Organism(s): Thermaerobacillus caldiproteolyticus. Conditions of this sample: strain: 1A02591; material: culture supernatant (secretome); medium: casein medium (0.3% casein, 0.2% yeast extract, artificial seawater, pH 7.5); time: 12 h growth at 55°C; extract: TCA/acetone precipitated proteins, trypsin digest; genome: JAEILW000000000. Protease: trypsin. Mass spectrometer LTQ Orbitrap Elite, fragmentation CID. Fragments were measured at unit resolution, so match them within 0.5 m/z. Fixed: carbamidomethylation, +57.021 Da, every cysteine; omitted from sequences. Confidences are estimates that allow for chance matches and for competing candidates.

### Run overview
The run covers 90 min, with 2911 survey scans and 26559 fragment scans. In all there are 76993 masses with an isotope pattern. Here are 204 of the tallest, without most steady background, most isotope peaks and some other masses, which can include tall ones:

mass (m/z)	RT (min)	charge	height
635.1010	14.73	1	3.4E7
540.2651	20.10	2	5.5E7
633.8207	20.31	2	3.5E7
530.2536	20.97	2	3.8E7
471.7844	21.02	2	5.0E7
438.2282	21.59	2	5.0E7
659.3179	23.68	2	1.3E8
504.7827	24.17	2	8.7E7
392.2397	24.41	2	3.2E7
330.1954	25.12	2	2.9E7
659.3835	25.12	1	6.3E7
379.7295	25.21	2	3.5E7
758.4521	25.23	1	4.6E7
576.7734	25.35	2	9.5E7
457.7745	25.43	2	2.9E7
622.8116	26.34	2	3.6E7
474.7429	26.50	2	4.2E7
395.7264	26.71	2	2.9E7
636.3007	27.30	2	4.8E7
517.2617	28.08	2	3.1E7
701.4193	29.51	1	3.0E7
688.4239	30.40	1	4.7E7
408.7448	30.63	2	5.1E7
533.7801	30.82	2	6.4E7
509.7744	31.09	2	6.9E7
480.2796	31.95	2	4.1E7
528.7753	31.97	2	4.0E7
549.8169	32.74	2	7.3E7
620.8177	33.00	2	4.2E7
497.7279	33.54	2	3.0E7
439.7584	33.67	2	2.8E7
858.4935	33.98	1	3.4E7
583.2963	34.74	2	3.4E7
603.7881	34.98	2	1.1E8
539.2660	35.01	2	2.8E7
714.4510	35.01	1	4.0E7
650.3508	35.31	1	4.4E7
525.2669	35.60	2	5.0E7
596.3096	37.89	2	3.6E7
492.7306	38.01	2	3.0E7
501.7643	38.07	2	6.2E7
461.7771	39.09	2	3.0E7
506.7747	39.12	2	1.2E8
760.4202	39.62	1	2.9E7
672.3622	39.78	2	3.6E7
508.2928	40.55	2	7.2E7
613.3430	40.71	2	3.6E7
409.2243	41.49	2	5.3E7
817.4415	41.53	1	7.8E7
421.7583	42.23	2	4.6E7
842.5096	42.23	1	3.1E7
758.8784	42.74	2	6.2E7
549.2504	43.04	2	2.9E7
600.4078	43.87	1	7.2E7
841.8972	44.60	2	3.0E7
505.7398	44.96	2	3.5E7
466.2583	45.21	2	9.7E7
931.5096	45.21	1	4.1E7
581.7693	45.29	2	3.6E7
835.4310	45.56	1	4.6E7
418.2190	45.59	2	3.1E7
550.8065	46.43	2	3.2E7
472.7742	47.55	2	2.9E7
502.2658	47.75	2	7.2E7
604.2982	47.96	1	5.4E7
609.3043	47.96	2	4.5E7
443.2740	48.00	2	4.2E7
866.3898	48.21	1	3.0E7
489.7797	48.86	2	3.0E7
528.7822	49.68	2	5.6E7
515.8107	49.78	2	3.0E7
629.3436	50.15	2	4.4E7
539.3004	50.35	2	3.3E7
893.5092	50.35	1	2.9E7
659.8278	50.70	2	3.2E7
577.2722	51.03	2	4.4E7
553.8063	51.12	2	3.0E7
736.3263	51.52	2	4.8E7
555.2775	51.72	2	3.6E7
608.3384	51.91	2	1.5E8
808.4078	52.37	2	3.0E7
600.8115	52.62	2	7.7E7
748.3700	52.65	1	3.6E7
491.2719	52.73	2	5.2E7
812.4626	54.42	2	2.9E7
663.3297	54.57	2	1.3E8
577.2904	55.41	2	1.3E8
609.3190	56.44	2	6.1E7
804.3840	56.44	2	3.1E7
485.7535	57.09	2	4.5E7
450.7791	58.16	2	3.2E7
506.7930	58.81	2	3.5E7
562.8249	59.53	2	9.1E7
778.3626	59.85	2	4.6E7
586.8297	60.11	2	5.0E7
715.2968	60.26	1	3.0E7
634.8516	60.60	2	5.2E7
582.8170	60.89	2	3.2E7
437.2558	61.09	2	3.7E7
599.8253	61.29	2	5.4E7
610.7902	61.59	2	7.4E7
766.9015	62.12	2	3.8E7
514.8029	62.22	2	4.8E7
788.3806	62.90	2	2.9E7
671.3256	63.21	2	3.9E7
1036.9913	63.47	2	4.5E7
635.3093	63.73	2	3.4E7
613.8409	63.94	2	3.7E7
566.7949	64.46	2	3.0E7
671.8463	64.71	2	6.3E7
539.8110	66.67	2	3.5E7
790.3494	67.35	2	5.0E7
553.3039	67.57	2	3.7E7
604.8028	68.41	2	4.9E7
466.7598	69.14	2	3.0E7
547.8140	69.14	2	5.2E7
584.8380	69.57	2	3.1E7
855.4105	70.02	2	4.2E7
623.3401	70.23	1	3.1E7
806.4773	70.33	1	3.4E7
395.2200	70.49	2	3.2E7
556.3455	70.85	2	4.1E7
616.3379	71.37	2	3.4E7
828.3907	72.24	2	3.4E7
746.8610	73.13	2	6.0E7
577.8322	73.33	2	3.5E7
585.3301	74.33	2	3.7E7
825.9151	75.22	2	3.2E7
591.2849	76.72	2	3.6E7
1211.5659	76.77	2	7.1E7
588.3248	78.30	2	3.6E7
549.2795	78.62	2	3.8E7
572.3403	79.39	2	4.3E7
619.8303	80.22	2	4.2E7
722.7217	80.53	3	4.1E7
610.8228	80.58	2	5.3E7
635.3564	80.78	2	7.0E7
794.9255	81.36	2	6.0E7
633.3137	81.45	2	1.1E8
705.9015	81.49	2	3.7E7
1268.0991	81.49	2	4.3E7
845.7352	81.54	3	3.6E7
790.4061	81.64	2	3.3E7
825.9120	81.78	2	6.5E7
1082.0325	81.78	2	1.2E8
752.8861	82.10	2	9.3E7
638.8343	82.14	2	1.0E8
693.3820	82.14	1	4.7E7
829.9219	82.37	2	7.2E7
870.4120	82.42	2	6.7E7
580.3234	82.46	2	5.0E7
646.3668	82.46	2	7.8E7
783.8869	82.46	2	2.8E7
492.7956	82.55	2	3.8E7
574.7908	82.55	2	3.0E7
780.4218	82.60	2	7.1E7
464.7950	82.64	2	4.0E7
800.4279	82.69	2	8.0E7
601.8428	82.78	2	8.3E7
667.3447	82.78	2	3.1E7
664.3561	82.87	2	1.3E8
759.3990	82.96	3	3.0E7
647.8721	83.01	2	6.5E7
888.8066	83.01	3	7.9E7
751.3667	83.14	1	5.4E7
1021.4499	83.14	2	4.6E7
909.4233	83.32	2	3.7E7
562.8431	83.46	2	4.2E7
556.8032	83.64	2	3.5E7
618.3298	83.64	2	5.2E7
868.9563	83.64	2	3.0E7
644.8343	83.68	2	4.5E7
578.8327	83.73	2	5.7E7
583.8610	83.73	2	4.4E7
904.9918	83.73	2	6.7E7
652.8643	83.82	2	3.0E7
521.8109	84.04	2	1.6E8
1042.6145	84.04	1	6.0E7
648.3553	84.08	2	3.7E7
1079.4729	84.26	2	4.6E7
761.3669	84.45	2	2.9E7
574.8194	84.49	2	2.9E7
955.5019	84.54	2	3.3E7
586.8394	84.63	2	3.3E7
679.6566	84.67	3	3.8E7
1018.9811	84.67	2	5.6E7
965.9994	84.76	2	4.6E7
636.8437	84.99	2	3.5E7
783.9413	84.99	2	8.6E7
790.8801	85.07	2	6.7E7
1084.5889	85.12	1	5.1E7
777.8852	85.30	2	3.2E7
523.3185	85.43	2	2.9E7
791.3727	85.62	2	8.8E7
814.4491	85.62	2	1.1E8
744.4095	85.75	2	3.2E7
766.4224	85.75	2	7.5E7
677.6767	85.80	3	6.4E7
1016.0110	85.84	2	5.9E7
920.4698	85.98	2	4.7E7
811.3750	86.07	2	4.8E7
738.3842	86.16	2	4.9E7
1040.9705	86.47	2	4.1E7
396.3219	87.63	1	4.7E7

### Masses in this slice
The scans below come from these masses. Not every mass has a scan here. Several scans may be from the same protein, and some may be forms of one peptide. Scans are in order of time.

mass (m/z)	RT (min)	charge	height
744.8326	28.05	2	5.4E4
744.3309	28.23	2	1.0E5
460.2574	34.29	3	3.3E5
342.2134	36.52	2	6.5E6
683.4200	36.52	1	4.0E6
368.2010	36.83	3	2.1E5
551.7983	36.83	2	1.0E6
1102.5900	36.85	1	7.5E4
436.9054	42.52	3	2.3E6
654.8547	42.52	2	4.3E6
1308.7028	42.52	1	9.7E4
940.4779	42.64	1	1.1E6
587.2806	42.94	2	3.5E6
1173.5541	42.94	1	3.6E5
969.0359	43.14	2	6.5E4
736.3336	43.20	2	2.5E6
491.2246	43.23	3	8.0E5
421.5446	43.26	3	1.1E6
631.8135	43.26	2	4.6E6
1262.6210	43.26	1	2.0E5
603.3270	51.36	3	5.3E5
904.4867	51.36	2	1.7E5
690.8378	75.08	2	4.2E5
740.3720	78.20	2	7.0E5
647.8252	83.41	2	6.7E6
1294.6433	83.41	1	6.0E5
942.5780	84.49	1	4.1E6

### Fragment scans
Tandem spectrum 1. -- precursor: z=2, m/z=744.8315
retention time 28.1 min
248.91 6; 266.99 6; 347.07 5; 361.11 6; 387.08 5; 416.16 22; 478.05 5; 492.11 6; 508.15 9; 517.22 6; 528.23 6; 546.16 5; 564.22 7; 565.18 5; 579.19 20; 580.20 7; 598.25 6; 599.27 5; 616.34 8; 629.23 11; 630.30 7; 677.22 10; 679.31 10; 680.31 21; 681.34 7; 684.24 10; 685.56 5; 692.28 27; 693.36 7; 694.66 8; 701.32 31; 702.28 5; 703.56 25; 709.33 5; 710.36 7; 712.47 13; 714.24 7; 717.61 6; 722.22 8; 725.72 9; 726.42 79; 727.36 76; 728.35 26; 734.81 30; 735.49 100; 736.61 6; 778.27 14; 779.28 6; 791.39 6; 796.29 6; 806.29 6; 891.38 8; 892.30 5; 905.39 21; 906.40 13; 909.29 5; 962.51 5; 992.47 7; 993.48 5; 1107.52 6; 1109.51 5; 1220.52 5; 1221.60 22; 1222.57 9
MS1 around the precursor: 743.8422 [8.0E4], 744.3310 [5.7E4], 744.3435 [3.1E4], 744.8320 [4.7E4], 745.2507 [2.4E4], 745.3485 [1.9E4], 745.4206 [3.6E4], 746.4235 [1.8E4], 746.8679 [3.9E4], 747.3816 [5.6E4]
Top hit: EHNDSNVLAM[Oxidation]GER at M+1 (prob. 0.99)
Fragment matches: 735.49 p-H2O²⁺ | 692.28 y6 | 1221.60 y11 | 905.39 y8 | 579.19 y5 | 778.27 b7-H2O | 906.40 y8 13C | 1222.57 y11 13C | 508.15 y4 | 891.38 b8-H2O | 992.47 y9 | 693.36 y6 13C | 580.20 y5 13C | 361.11 y3 | 796.29 b7 | 1107.52 y10 | 791.39 y7 | 266.99 b2 | 962.51 b9-H2O | 1109.51 b10-H2O | 478.05 b4-H2O | 993.48 y9 13C | 909.29 b8

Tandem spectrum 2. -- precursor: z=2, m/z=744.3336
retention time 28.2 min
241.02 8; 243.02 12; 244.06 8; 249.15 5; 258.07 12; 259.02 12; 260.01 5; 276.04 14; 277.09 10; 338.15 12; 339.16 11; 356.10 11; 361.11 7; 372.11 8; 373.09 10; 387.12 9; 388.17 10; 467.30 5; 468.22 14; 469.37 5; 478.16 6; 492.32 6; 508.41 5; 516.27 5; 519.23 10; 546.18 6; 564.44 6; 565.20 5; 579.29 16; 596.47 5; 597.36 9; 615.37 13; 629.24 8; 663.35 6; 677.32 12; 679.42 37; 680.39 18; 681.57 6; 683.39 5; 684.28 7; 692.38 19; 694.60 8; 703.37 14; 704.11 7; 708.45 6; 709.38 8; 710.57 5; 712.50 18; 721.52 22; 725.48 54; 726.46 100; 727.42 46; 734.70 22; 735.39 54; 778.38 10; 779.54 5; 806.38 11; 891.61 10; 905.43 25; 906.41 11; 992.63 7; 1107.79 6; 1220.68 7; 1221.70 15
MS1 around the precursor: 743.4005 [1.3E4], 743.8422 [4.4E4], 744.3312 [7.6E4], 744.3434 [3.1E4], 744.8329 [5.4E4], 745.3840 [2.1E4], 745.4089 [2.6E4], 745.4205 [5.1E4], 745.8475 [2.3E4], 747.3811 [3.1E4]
Top hit: EHNDSNVLAM[Oxidation]GER (prob. 0.99)
Fragment matches: 735.39 p-H2O²⁺ | 679.42 b6-H2O or y12²⁺ | 905.43 y8 | 692.38 y6 | 579.29 y5 | 1221.70 y11 | 468.22 a4 | 906.41 y8 13C | 778.38 b7-H2O | 992.63 y9 | 361.11 y3 | 478.16 b4-H2O | 779.54 b7-H2O 13C | 508.41 y4 | 249.15 b2-H2O

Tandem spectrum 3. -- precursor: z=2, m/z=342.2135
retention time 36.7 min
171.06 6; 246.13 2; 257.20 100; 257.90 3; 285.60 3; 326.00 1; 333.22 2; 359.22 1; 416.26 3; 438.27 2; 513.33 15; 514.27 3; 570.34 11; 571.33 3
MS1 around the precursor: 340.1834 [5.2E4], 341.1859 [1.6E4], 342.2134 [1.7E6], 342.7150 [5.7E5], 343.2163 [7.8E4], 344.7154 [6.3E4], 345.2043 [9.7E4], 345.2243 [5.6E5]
Top hit: IGPGLAR (prob. 0.99)
Fragment matches: 257.20 y5²⁺ | 513.33 y5 | 570.34 y6 | 171.06 b2 | 285.60 y6²⁺ | 571.33 y6 13C | 514.27 y5 13C | 416.26 y4 | 246.13 y2 | 438.27 b5 | 359.22 y3

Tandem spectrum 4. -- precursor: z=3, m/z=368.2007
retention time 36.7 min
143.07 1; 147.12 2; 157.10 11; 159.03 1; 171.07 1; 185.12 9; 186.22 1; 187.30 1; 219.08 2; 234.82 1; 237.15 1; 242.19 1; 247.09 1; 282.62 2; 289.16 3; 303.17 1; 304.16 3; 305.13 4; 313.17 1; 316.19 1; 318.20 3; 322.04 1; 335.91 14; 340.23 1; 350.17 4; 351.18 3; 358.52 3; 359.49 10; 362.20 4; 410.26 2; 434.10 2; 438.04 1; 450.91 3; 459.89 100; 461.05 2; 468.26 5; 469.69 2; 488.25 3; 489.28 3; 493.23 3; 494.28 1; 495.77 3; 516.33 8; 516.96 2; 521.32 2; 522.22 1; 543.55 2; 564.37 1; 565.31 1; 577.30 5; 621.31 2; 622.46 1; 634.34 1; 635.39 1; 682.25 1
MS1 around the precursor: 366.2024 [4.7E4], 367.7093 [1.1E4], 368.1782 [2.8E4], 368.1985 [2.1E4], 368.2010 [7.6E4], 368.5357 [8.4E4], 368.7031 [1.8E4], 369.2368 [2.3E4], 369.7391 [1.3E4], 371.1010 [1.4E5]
Top hit: ALVHDVYSAK (prob. 0.99)
Fragment matches: 459.89 y8²⁺ | 157.10 a2 | 185.12 b2 | 516.33 y9²⁺ | 468.26 y4 | 305.13 y3 | 318.20 b6²⁺ | 410.26 y7²⁺

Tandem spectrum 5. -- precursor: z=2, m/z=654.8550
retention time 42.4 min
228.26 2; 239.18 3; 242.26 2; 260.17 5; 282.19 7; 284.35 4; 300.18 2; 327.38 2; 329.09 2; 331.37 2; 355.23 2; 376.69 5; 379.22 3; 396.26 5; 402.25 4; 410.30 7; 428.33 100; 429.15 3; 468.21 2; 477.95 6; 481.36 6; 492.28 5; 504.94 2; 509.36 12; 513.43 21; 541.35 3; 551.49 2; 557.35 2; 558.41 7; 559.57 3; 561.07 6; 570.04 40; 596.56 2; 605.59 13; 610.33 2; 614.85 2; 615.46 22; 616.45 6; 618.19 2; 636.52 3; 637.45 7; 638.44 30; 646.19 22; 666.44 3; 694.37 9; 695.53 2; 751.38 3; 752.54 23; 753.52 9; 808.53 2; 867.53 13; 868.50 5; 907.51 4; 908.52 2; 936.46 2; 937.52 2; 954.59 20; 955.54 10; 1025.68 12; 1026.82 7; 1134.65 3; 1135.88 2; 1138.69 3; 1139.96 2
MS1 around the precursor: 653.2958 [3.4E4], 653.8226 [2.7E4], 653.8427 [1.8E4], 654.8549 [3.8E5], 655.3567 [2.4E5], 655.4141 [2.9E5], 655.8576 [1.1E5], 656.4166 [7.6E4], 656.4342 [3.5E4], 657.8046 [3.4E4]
Top hit: VAIASDHGGVNIR (prob. 0.99)
Fragment matches: 570.04 y11²⁺ | 752.54 y7 | 615.46 y6 | 646.19 p-H2O²⁺ | 513.43 y10²⁺ | 954.59 y9 | 867.53 y8 | 605.59 y12²⁺ | 1025.68 y10 | 955.54 y9 13C | 694.37 b7 | 753.52 y7 13C | 558.41 y5 | 1026.82 y10 13C | 477.95 y9²⁺ | 616.45 y6 13C | 868.50 y8 13C | 402.25 y3 | 284.35 b3 | 907.51 b10 | 751.38 b8 | 1134.65 b12 | 541.35 y5-NH3 | 559.57 y5 13C | 1138.69 y11 | 666.44 a7 | 695.53 b7 13C | 355.23 b4 | 936.46 y9-H2O | 908.52 b10 13C | 557.35 b6 | 808.53 b9

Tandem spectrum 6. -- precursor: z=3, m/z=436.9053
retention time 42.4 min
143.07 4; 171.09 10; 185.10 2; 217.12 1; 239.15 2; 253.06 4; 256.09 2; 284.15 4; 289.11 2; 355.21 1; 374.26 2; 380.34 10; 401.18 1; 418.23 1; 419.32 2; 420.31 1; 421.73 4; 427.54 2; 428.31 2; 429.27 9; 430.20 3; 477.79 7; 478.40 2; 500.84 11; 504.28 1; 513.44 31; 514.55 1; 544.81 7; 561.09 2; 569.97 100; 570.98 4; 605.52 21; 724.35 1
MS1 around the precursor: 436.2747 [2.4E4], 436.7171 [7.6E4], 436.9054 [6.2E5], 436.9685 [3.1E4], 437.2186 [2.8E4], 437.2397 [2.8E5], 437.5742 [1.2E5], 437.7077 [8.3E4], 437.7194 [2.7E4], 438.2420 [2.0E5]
The same neutral mass as scan 5, at another charge and at about the same time. Recurring here: scan 5's b3, y9²⁺, y10²⁺, y11²⁺ and y12²⁺.
Top hit: VAIASDHGGVNIR (prob. 0.90)
Fragment matches: 569.97 y11²⁺ | 513.44 y10²⁺ | 605.52 y12²⁺ | 380.34 y11³⁺ | 171.09 b2 | 477.79 y9²⁺ | 143.07 a2 | 284.15 b3 | 256.09 a3

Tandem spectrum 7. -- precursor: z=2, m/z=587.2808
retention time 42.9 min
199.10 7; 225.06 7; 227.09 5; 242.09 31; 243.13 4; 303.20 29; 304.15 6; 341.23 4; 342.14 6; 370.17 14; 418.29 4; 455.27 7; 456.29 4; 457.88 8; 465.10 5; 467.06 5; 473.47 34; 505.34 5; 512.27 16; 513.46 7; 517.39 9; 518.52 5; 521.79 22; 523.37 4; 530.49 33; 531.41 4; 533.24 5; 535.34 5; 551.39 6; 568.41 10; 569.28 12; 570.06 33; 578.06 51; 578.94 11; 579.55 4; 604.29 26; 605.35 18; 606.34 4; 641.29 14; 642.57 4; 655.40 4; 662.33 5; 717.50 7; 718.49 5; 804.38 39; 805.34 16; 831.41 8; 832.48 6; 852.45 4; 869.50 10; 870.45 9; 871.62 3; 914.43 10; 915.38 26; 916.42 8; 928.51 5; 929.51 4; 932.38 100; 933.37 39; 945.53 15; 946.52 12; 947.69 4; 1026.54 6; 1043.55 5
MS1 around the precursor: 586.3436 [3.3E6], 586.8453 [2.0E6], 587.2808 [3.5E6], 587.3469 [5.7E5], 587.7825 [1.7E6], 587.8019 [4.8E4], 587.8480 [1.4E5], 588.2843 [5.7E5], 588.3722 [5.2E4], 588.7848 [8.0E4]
Top hit: IQQYENEHL (prob. 0.99)
Fragment matches: 932.38 y7 | 578.06 p-H2O²⁺ | 933.37 y7 13C | 804.38 y6 | 530.49 y8²⁺ | 242.09 b2 | 915.38 y7-NH3 | 521.79 b8²⁺ or y8-H2O²⁺ | 512.27 y4 | 805.34 y6 13C | 370.17 b3 | 641.29 y5 | 914.43 y7-H2O | 916.42 y7-NH3 13C | 513.46 y4 13C | 225.06 b2-NH3 | 342.14 a3 | 533.24 b4 | 662.33 b5

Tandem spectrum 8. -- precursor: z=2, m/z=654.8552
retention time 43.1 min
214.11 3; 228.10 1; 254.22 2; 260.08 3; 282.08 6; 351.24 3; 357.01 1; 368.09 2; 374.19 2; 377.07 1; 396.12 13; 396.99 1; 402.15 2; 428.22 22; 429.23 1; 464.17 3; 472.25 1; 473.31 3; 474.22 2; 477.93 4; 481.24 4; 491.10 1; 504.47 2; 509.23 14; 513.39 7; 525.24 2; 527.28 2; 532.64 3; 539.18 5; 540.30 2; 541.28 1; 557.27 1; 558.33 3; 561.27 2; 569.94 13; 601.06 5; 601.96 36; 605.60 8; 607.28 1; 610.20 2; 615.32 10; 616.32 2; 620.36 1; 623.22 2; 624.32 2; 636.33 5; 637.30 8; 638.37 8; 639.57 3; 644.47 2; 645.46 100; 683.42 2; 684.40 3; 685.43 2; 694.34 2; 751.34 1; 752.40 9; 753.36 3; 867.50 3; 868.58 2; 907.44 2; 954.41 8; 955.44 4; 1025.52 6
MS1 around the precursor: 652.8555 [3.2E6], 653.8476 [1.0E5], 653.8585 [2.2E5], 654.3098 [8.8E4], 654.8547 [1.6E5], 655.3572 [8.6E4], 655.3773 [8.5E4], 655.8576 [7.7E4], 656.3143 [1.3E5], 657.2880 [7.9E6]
Same precursor as scan 5. Recurring here: that scan's y5, y6, y7, y8, y9, y10, y10²⁺ and y11²⁺.
Top hit: VAIASDHGGVNIR (prob. 0.99)
Fragment matches: 645.46 p-H2O²⁺ | 569.94 y11²⁺ | 615.32 y6 | 752.40 y7 | 954.41 y9 | 513.39 y10²⁺ | 1025.52 y10 | 539.18 b6-H2O | 955.44 y9 13C | 753.36 y7 13C | 867.50 y8 | 558.33 y5 | 694.34 b7 | 616.32 y6 13C | 402.15 y3 | 907.44 b10 | 868.58 y8 13C | 557.27 b6 | 751.34 b8

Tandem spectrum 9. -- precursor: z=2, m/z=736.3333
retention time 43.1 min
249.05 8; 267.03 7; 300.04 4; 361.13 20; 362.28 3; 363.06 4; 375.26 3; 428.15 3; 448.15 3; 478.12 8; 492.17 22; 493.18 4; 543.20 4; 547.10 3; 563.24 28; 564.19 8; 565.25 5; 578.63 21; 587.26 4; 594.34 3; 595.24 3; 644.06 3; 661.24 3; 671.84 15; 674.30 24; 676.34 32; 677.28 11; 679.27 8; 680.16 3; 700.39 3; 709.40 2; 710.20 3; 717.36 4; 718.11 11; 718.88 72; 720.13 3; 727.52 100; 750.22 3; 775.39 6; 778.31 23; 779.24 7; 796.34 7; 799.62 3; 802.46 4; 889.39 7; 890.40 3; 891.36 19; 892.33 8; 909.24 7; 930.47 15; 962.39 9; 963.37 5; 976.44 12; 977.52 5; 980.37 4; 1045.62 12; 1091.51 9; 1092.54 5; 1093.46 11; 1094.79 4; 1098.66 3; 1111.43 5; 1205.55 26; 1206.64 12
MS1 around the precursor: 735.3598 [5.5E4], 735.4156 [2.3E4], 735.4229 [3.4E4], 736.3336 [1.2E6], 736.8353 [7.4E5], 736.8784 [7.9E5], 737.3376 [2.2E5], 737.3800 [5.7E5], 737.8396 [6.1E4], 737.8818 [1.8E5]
Against scan 2, this peptide measures about 16.00 Da lighter. Shared peaks include that scan's y3. Moved by the same mass: that scan's y4 to 492.17, y5 to 563.24, y6 to 676.34, y8 to 889.39, y9 to 976.44.
Top hit: EHNDSNVLAMGER (prob. 0.99)
Fragment matches: 727.52 p-H2O²⁺ | 676.34 y6 | 563.24 y5 | 1205.55 y11 | 778.31 b7-H2O | 492.17 y4 | 361.13 y3 | 891.36 b8-H2O | 671.84 y12²⁺ | 976.44 y9 | 1206.64 y11 13C | 677.28 y6 13C | 1093.46 b10-H2O | 962.39 b9-H2O | 1091.51 y10 | 564.19 y5 13C | 478.12 b4-H2O | 249.05 b2-H2O | 679.27 b6-H2O | 889.39 y8 | 909.24 b8 | 796.34 b7 | 267.03 b2 | 775.39 y7 | 977.52 y9 13C | 1092.54 y10 13C | 1111.43 b10 | 493.18 y4 13C | 980.37 b9 | 363.06 b3-H2O | 890.40 y8 13C | 362.28 y3 13C

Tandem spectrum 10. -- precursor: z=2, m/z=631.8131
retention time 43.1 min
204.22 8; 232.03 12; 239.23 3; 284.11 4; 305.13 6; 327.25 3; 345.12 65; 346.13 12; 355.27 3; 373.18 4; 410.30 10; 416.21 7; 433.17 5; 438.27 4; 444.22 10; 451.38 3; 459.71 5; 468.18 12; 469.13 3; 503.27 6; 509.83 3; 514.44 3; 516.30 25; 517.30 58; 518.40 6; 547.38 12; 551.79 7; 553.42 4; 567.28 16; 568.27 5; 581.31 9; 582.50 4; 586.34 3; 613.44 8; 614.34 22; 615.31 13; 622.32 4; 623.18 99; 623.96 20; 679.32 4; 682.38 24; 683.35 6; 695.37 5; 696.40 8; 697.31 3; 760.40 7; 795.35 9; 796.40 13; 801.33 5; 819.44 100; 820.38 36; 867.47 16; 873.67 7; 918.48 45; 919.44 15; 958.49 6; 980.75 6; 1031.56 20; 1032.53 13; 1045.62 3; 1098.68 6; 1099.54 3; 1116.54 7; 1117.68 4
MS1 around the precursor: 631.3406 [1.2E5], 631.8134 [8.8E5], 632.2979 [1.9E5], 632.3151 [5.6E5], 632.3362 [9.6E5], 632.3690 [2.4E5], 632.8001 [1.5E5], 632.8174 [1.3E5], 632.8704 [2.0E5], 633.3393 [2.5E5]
Relative to scan 4, the neutral mass is about 160.03 Da heavier. Recurring here: scan 4's y3, y4, y7²⁺, y8²⁺ and y9²⁺. Moved by the same mass: that scan's b2 to 345.12 (b3 here).
Top hit: CALVHDVYSAK (prob. 0.99)
Fragment matches: 819.44 y7 | 623.18 p-H2O²⁺ | 345.12 b3 | 918.48 y8 | 820.38 y7 13C | 516.30 y9²⁺ | 682.38 y6 | 1031.56 y9 | 567.28 y5 | 919.44 y8 13C | 1032.53 y9 13C | 468.18 y4 | 232.03 b2 | 444.22 b4 | 410.30 y7²⁺ | 581.31 b5 | 795.35 b7 | 204.22 a2 | 696.40 b6 | 551.79 y10²⁺ | 1116.54 b10 | 416.21 a4 | 683.35 y6 13C | 958.49 b8 | 305.13 y3 | 459.71 y8²⁺ | 568.27 y5 13C | 801.33 y7-H2O | 1117.68 b10 13C | 582.50 b5 13C | 284.11 y5²⁺ | 327.25 b3-H2O | 469.13 y4 13C | 1045.62 b9 | 697.31 b6 13C

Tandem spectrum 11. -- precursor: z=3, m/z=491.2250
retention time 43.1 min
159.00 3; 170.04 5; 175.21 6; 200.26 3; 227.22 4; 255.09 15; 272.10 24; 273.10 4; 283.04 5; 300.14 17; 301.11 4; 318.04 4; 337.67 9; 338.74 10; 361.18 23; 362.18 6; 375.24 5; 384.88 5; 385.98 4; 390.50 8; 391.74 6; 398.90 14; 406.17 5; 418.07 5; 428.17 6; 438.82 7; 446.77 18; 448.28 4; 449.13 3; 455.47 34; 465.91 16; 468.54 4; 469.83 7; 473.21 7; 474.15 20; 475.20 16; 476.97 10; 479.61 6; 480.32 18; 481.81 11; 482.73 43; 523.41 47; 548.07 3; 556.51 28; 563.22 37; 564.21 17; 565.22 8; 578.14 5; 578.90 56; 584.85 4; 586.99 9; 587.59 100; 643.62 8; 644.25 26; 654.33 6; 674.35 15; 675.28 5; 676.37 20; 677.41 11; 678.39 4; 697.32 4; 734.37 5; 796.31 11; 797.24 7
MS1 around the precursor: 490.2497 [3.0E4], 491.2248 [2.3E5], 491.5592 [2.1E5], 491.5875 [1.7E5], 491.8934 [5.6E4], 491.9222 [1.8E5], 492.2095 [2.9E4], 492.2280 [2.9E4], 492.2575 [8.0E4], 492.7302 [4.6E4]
Same neutral mass as scan 9, at another charge and at about the same time. Shared peaks include that scan's b7, y3, y5 and y6.
Top hit: EHNDSNVLAMGER (prob. 0.98)
Fragment matches: 563.22 y5 | 455.47 b8²⁺ | 556.51 b10²⁺ | 361.18 y3 | 474.15 y4-H2O | 676.37 y6 | 564.21 y5 13C | 398.90 b7²⁺ | 796.31 b7 | 481.81 b9-H2O²⁺ | 677.41 y6 13C | 338.74 y6²⁺ | 797.24 b7 13C | 362.18 y3 13C | 175.21 y1 | 697.32 b6 | 584.85 b11²⁺

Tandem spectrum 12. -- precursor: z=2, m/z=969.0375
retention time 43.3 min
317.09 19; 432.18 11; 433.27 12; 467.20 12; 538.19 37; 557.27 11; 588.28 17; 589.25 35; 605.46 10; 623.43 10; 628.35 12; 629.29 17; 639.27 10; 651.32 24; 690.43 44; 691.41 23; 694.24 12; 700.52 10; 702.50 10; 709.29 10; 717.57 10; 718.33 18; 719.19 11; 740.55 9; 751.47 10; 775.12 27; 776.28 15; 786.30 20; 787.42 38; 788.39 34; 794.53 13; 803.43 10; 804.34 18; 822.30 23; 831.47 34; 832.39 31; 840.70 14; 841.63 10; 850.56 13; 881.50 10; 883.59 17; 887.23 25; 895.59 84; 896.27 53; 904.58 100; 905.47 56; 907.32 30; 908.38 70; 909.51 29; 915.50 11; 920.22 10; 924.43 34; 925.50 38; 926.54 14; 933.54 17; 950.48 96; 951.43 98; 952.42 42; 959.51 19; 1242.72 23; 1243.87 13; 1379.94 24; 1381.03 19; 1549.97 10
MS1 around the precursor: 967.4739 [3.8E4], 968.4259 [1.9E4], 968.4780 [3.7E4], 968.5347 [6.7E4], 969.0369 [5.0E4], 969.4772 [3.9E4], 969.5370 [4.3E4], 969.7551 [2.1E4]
Top hit: VAIASDHGGVNIREEIKK at M+1 (prob. 0.99)
Fragment matches: 895.59 b17²⁺ | 690.43 y12²⁺ | 831.47 b16²⁺ | 907.32 b10 | 775.12 b15²⁺ | 1379.94 y12 | 1242.72 y11 | 959.51 p-H2O²⁺ | 1381.03 y12 13C | 883.59 y16²⁺ | 629.29 y5-NH3 | 1243.87 y11 13C | 628.35 y5-H2O | 694.24 b7 | 557.27 b6 | 915.50 y7 | 751.47 b8

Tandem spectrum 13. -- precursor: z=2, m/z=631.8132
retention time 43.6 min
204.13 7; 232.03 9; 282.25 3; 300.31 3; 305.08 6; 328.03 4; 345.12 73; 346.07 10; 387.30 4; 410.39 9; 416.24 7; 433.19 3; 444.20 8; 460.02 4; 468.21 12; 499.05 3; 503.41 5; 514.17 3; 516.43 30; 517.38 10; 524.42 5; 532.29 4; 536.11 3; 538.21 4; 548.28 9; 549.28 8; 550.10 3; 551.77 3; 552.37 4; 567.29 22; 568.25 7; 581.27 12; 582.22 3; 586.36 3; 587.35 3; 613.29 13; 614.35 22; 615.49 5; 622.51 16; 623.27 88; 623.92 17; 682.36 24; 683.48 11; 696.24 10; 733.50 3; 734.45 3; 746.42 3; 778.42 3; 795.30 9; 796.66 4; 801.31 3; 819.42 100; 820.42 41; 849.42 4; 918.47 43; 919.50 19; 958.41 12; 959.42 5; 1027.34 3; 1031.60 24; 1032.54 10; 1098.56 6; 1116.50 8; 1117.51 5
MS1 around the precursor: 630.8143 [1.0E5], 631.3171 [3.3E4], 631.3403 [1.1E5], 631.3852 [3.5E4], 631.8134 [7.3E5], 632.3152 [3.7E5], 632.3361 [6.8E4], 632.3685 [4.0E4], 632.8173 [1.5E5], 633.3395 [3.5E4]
Same precursor as scan 10. The peaks in common include that scan's y5, y6, y7, y7²⁺, y8, y9, y9²⁺ and y10²⁺.
Top hit: CALVHDVYSAK (prob. 0.99)
Fragment matches: 819.42 y7 | 623.27 p-H2O²⁺ | 345.12 b3 | 918.47 y8 | 820.42 y7 13C | 516.43 y9²⁺ | 1031.60 y9 | 682.36 y6 | 567.29 y5 | 919.50 y8 13C | 468.21 y4 | 581.27 b5 | 958.41 b8 | 683.48 y6 13C | 696.24 b6 | 1032.54 y9 13C | 795.30 b7 | 410.39 y7²⁺ | 232.03 b2 | 444.20 b4 | 1116.50 b10 | 416.24 a4 | 204.13 a2 | 568.25 y5 13C | 305.08 y3 | 1098.56 b10-H2O | 1117.51 b10 13C | 959.42 b8 13C | 582.22 b5 13C | 551.77 y10²⁺ | 801.31 y7-H2O | 1027.34 b9-H2O

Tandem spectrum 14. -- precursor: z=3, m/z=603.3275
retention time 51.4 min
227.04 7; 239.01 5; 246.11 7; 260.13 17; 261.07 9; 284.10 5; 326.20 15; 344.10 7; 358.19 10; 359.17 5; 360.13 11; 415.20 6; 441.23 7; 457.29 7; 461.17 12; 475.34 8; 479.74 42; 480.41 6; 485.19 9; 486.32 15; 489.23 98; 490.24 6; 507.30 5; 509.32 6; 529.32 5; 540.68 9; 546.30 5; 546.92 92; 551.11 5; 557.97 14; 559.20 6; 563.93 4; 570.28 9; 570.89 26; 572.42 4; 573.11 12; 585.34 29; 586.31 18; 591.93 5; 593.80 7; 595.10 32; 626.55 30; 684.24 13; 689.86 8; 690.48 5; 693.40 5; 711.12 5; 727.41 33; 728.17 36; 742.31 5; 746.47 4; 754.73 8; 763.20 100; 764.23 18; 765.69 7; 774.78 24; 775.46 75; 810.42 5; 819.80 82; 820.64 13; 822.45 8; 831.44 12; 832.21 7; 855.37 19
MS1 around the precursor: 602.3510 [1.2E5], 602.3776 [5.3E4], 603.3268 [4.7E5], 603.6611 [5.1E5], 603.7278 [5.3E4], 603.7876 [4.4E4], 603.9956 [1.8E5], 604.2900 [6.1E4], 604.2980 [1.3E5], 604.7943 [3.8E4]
Against scan 5, the neutral mass is about 499.27 Da heavier. The peaks in common include that scan's b3. Moved by the same mass, divided by the ion's charge: that scan's y9²⁺ to 727.41 (y13²⁺ here), y10²⁺ to 763.20 (y14²⁺ here), y11²⁺ to 819.80 (y15²⁺ here), y12²⁺ to 855.37 (y16²⁺ here).
Top hit: VAIASDHGGVNIREEIK (prob. 0.99)
Fragment matches: 763.20 y14²⁺ | 546.92 y15³⁺ | 819.80 y15²⁺ | 727.41 y13²⁺ | 626.55 y11²⁺ | 774.78 b15²⁺ | 855.37 y16²⁺ | 260.13 y2 | 557.97 y10²⁺ | 684.24 y12²⁺ | 831.44 b16²⁺ | 284.10 b3

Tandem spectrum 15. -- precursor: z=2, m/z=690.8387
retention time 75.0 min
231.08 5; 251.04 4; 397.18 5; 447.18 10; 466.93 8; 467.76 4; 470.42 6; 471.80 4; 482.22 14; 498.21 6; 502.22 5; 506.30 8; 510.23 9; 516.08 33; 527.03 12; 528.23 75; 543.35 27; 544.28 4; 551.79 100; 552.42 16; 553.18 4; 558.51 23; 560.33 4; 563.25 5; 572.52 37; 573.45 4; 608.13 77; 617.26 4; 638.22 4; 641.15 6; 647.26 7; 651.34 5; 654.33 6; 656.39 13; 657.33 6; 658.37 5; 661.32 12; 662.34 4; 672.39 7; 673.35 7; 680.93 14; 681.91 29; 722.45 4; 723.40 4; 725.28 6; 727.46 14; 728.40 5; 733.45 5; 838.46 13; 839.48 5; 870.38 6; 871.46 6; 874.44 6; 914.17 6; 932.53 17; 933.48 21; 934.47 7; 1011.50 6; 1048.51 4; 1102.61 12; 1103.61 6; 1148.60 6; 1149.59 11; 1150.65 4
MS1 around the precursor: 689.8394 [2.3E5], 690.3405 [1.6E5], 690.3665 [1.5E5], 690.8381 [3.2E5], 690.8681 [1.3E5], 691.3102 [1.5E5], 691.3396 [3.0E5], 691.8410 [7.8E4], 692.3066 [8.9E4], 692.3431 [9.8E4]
Top hit: DYPDYAIPVAEK (prob. 0.60)
Fragment matches: 551.79 y10²⁺ | 681.91 p-H2O²⁺ | 543.35 y5 | 727.46 y7 | 838.46 b7 | 656.39 y6 | 1102.61 y10 | 654.33 b5 | 1103.61 y10 13C | 657.33 y6 13C | 725.28 b6 | 728.40 y7 13C | 839.48 b7 13C | 544.28 y5 13C | 251.04 a2

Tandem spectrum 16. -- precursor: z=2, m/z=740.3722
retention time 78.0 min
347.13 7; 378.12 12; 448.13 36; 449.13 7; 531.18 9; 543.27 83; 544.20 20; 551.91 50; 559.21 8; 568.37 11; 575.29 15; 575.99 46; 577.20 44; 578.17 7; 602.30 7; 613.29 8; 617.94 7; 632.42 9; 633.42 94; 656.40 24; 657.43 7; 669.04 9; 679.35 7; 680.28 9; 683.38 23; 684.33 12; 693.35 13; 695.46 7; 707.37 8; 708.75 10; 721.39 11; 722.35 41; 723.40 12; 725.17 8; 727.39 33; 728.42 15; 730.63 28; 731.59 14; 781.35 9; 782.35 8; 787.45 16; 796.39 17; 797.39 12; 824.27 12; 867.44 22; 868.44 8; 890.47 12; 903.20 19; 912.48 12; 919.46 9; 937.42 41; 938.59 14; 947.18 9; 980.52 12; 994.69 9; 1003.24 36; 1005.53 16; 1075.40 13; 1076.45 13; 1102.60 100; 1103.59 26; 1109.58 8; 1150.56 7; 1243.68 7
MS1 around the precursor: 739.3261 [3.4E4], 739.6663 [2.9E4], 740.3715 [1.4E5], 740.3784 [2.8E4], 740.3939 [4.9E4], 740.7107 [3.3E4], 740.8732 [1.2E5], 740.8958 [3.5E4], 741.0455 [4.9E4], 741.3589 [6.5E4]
Top hit: VDYPDYAIPVAEK (prob. 0.99)
Fragment matches: 1102.60 y10 | 633.42 y11²⁺ | 543.27 y5 | 551.91 y10²⁺ | 937.42 b8 | 727.39 y7 | 1103.59 y10 13C | 656.40 y6 | 544.20 y5 13C | 796.39 a7 | 1005.53 y9 | 728.42 y7 13C | 938.59 b8 13C | 824.27 b7 | 890.47 y8 | 378.12 b3 | 919.46 b8-H2O | 657.43 y6 13C | 347.13 y3

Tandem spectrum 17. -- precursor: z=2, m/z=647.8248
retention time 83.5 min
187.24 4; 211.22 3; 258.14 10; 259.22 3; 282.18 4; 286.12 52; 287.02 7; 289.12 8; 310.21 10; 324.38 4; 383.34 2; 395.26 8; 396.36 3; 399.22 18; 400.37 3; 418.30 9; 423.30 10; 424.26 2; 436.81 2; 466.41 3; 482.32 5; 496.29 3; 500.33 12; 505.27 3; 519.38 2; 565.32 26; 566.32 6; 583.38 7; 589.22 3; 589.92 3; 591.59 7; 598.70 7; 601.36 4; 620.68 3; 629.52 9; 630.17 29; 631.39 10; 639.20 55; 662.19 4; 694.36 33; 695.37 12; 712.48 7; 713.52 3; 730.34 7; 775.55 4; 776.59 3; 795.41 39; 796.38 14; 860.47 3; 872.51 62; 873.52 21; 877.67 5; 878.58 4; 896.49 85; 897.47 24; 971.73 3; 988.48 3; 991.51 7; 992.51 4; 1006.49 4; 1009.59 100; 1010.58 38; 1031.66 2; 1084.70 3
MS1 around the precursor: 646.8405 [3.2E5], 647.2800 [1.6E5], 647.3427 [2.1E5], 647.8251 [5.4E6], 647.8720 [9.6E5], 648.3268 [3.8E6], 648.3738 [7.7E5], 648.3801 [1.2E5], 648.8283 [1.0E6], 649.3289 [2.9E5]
Top hit: VWLTTEFEGGR (prob. 0.99)
Fragment matches: 1009.59 y9 | 896.49 y8 | 639.20 p-H2O²⁺ | 286.12 b2 | 795.41 y7 | 1010.58 y9 13C | 694.36 y6 | 565.32 y5 | 897.47 y8 13C | 399.22 b3 | 796.38 y7 13C | 500.33 b4 | 695.37 y6 13C | 258.14 a2 | 418.30 y4 | 289.12 y3 | 730.34 b6 | 991.51 y9-H2O | 712.48 b6-H2O | 583.38 b5-H2O | 566.32 y5 13C | 877.67 b7 | 482.32 b4-H2O | 601.36 b5 | 1006.49 b8 | 505.27 y9²⁺ | 713.52 b6-H2O 13C | 988.48 b8-H2O

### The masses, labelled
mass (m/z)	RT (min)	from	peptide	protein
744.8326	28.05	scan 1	EHNDSNVLAM[Oxidation]GER at M+1	Ribose 5-phosphate isomerase B (A0A7V9Z5U1)
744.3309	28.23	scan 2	EHNDSNVLAM[Oxidation]GER	Ribose 5-phosphate isomerase B (A0A7V9Z5U1)
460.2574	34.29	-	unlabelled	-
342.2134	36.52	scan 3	IGPGLAR	Ribose 5-phosphate isomerase B (A0A7V9Z5U1)
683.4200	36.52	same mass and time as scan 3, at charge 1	IGPGLAR	Ribose 5-phosphate isomerase B (A0A7V9Z5U1)
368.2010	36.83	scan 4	ALVHDVYSAK	Ribose 5-phosphate isomerase B (A0A7V9Z5U1)
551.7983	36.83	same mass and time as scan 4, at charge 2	ALVHDVYSAK	Ribose 5-phosphate isomerase B (A0A7V9Z5U1)
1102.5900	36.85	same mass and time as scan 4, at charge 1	ALVHDVYSAK	Ribose 5-phosphate isomerase B (A0A7V9Z5U1)
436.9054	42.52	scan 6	VAIASDHGGVNIR	Ribose 5-phosphate isomerase B (A0A7V9Z5U1)
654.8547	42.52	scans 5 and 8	VAIASDHGGVNIR	Ribose 5-phosphate isomerase B (A0A7V9Z5U1)
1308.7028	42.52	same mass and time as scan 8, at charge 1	VAIASDHGGVNIR	Ribose 5-phosphate isomerase B (A0A7V9Z5U1)
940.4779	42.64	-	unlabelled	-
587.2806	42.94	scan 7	IQQYENEHL	Ribose 5-phosphate isomerase B (A0A7V9Z5U1)
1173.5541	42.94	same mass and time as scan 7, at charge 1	IQQYENEHL	Ribose 5-phosphate isomerase B (A0A7V9Z5U1)
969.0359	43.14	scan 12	VAIASDHGGVNIREEIKK at M+1	Ribose 5-phosphate isomerase B (A0A7V9Z5U1)
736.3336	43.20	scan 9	EHNDSNVLAMGER	Ribose 5-phosphate isomerase B (A0A7V9Z5U1)
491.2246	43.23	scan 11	EHNDSNVLAMGER	Ribose 5-phosphate isomerase B (A0A7V9Z5U1)
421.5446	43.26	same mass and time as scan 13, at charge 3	CALVHDVYSAK	Ribose 5-phosphate isomerase B (A0A7V9Z5U1)
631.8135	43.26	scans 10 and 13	CALVHDVYSAK	Ribose 5-phosphate isomerase B (A0A7V9Z5U1)
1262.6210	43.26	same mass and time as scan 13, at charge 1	CALVHDVYSAK	Ribose 5-phosphate isomerase B (A0A7V9Z5U1)
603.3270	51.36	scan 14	VAIASDHGGVNIREEIK	Ribose 5-phosphate isomerase B (A0A7V9Z5U1)
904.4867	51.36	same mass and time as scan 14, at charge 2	VAIASDHGGVNIREEIK	Ribose 5-phosphate isomerase B (A0A7V9Z5U1)
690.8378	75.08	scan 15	DYPDYAIPVAEK (uncertain)	Ribose 5-phosphate isomerase B (A0A7V9Z5U1), if the peptide is right
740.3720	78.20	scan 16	VDYPDYAIPVAEK	Ribose 5-phosphate isomerase B (A0A7V9Z5U1)
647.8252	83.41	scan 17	VWLTTEFEGGR	Ribose 5-phosphate isomerase B (A0A7V9Z5U1)
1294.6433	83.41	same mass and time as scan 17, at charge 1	VWLTTEFEGGR	Ribose 5-phosphate isomerase B (A0A7V9Z5U1)
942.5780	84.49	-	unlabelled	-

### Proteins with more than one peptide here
- Scans 1, 2, 3, 4, 5, 6, 7, 8, 9, 10, 11, 12, 13, 14, 16 and 17: 10 peptides of Ribose 5-phosphate isomerase B (HNR31_001240, A0A7V9Z5U1, Thermaerobacillus caldiproteolyticus). These scans cover residues 3-20, 40-52, 83-93, 97-109, 111-117, 122-132 and 140-148 of its 148 residues. Scan 15 may belong here too.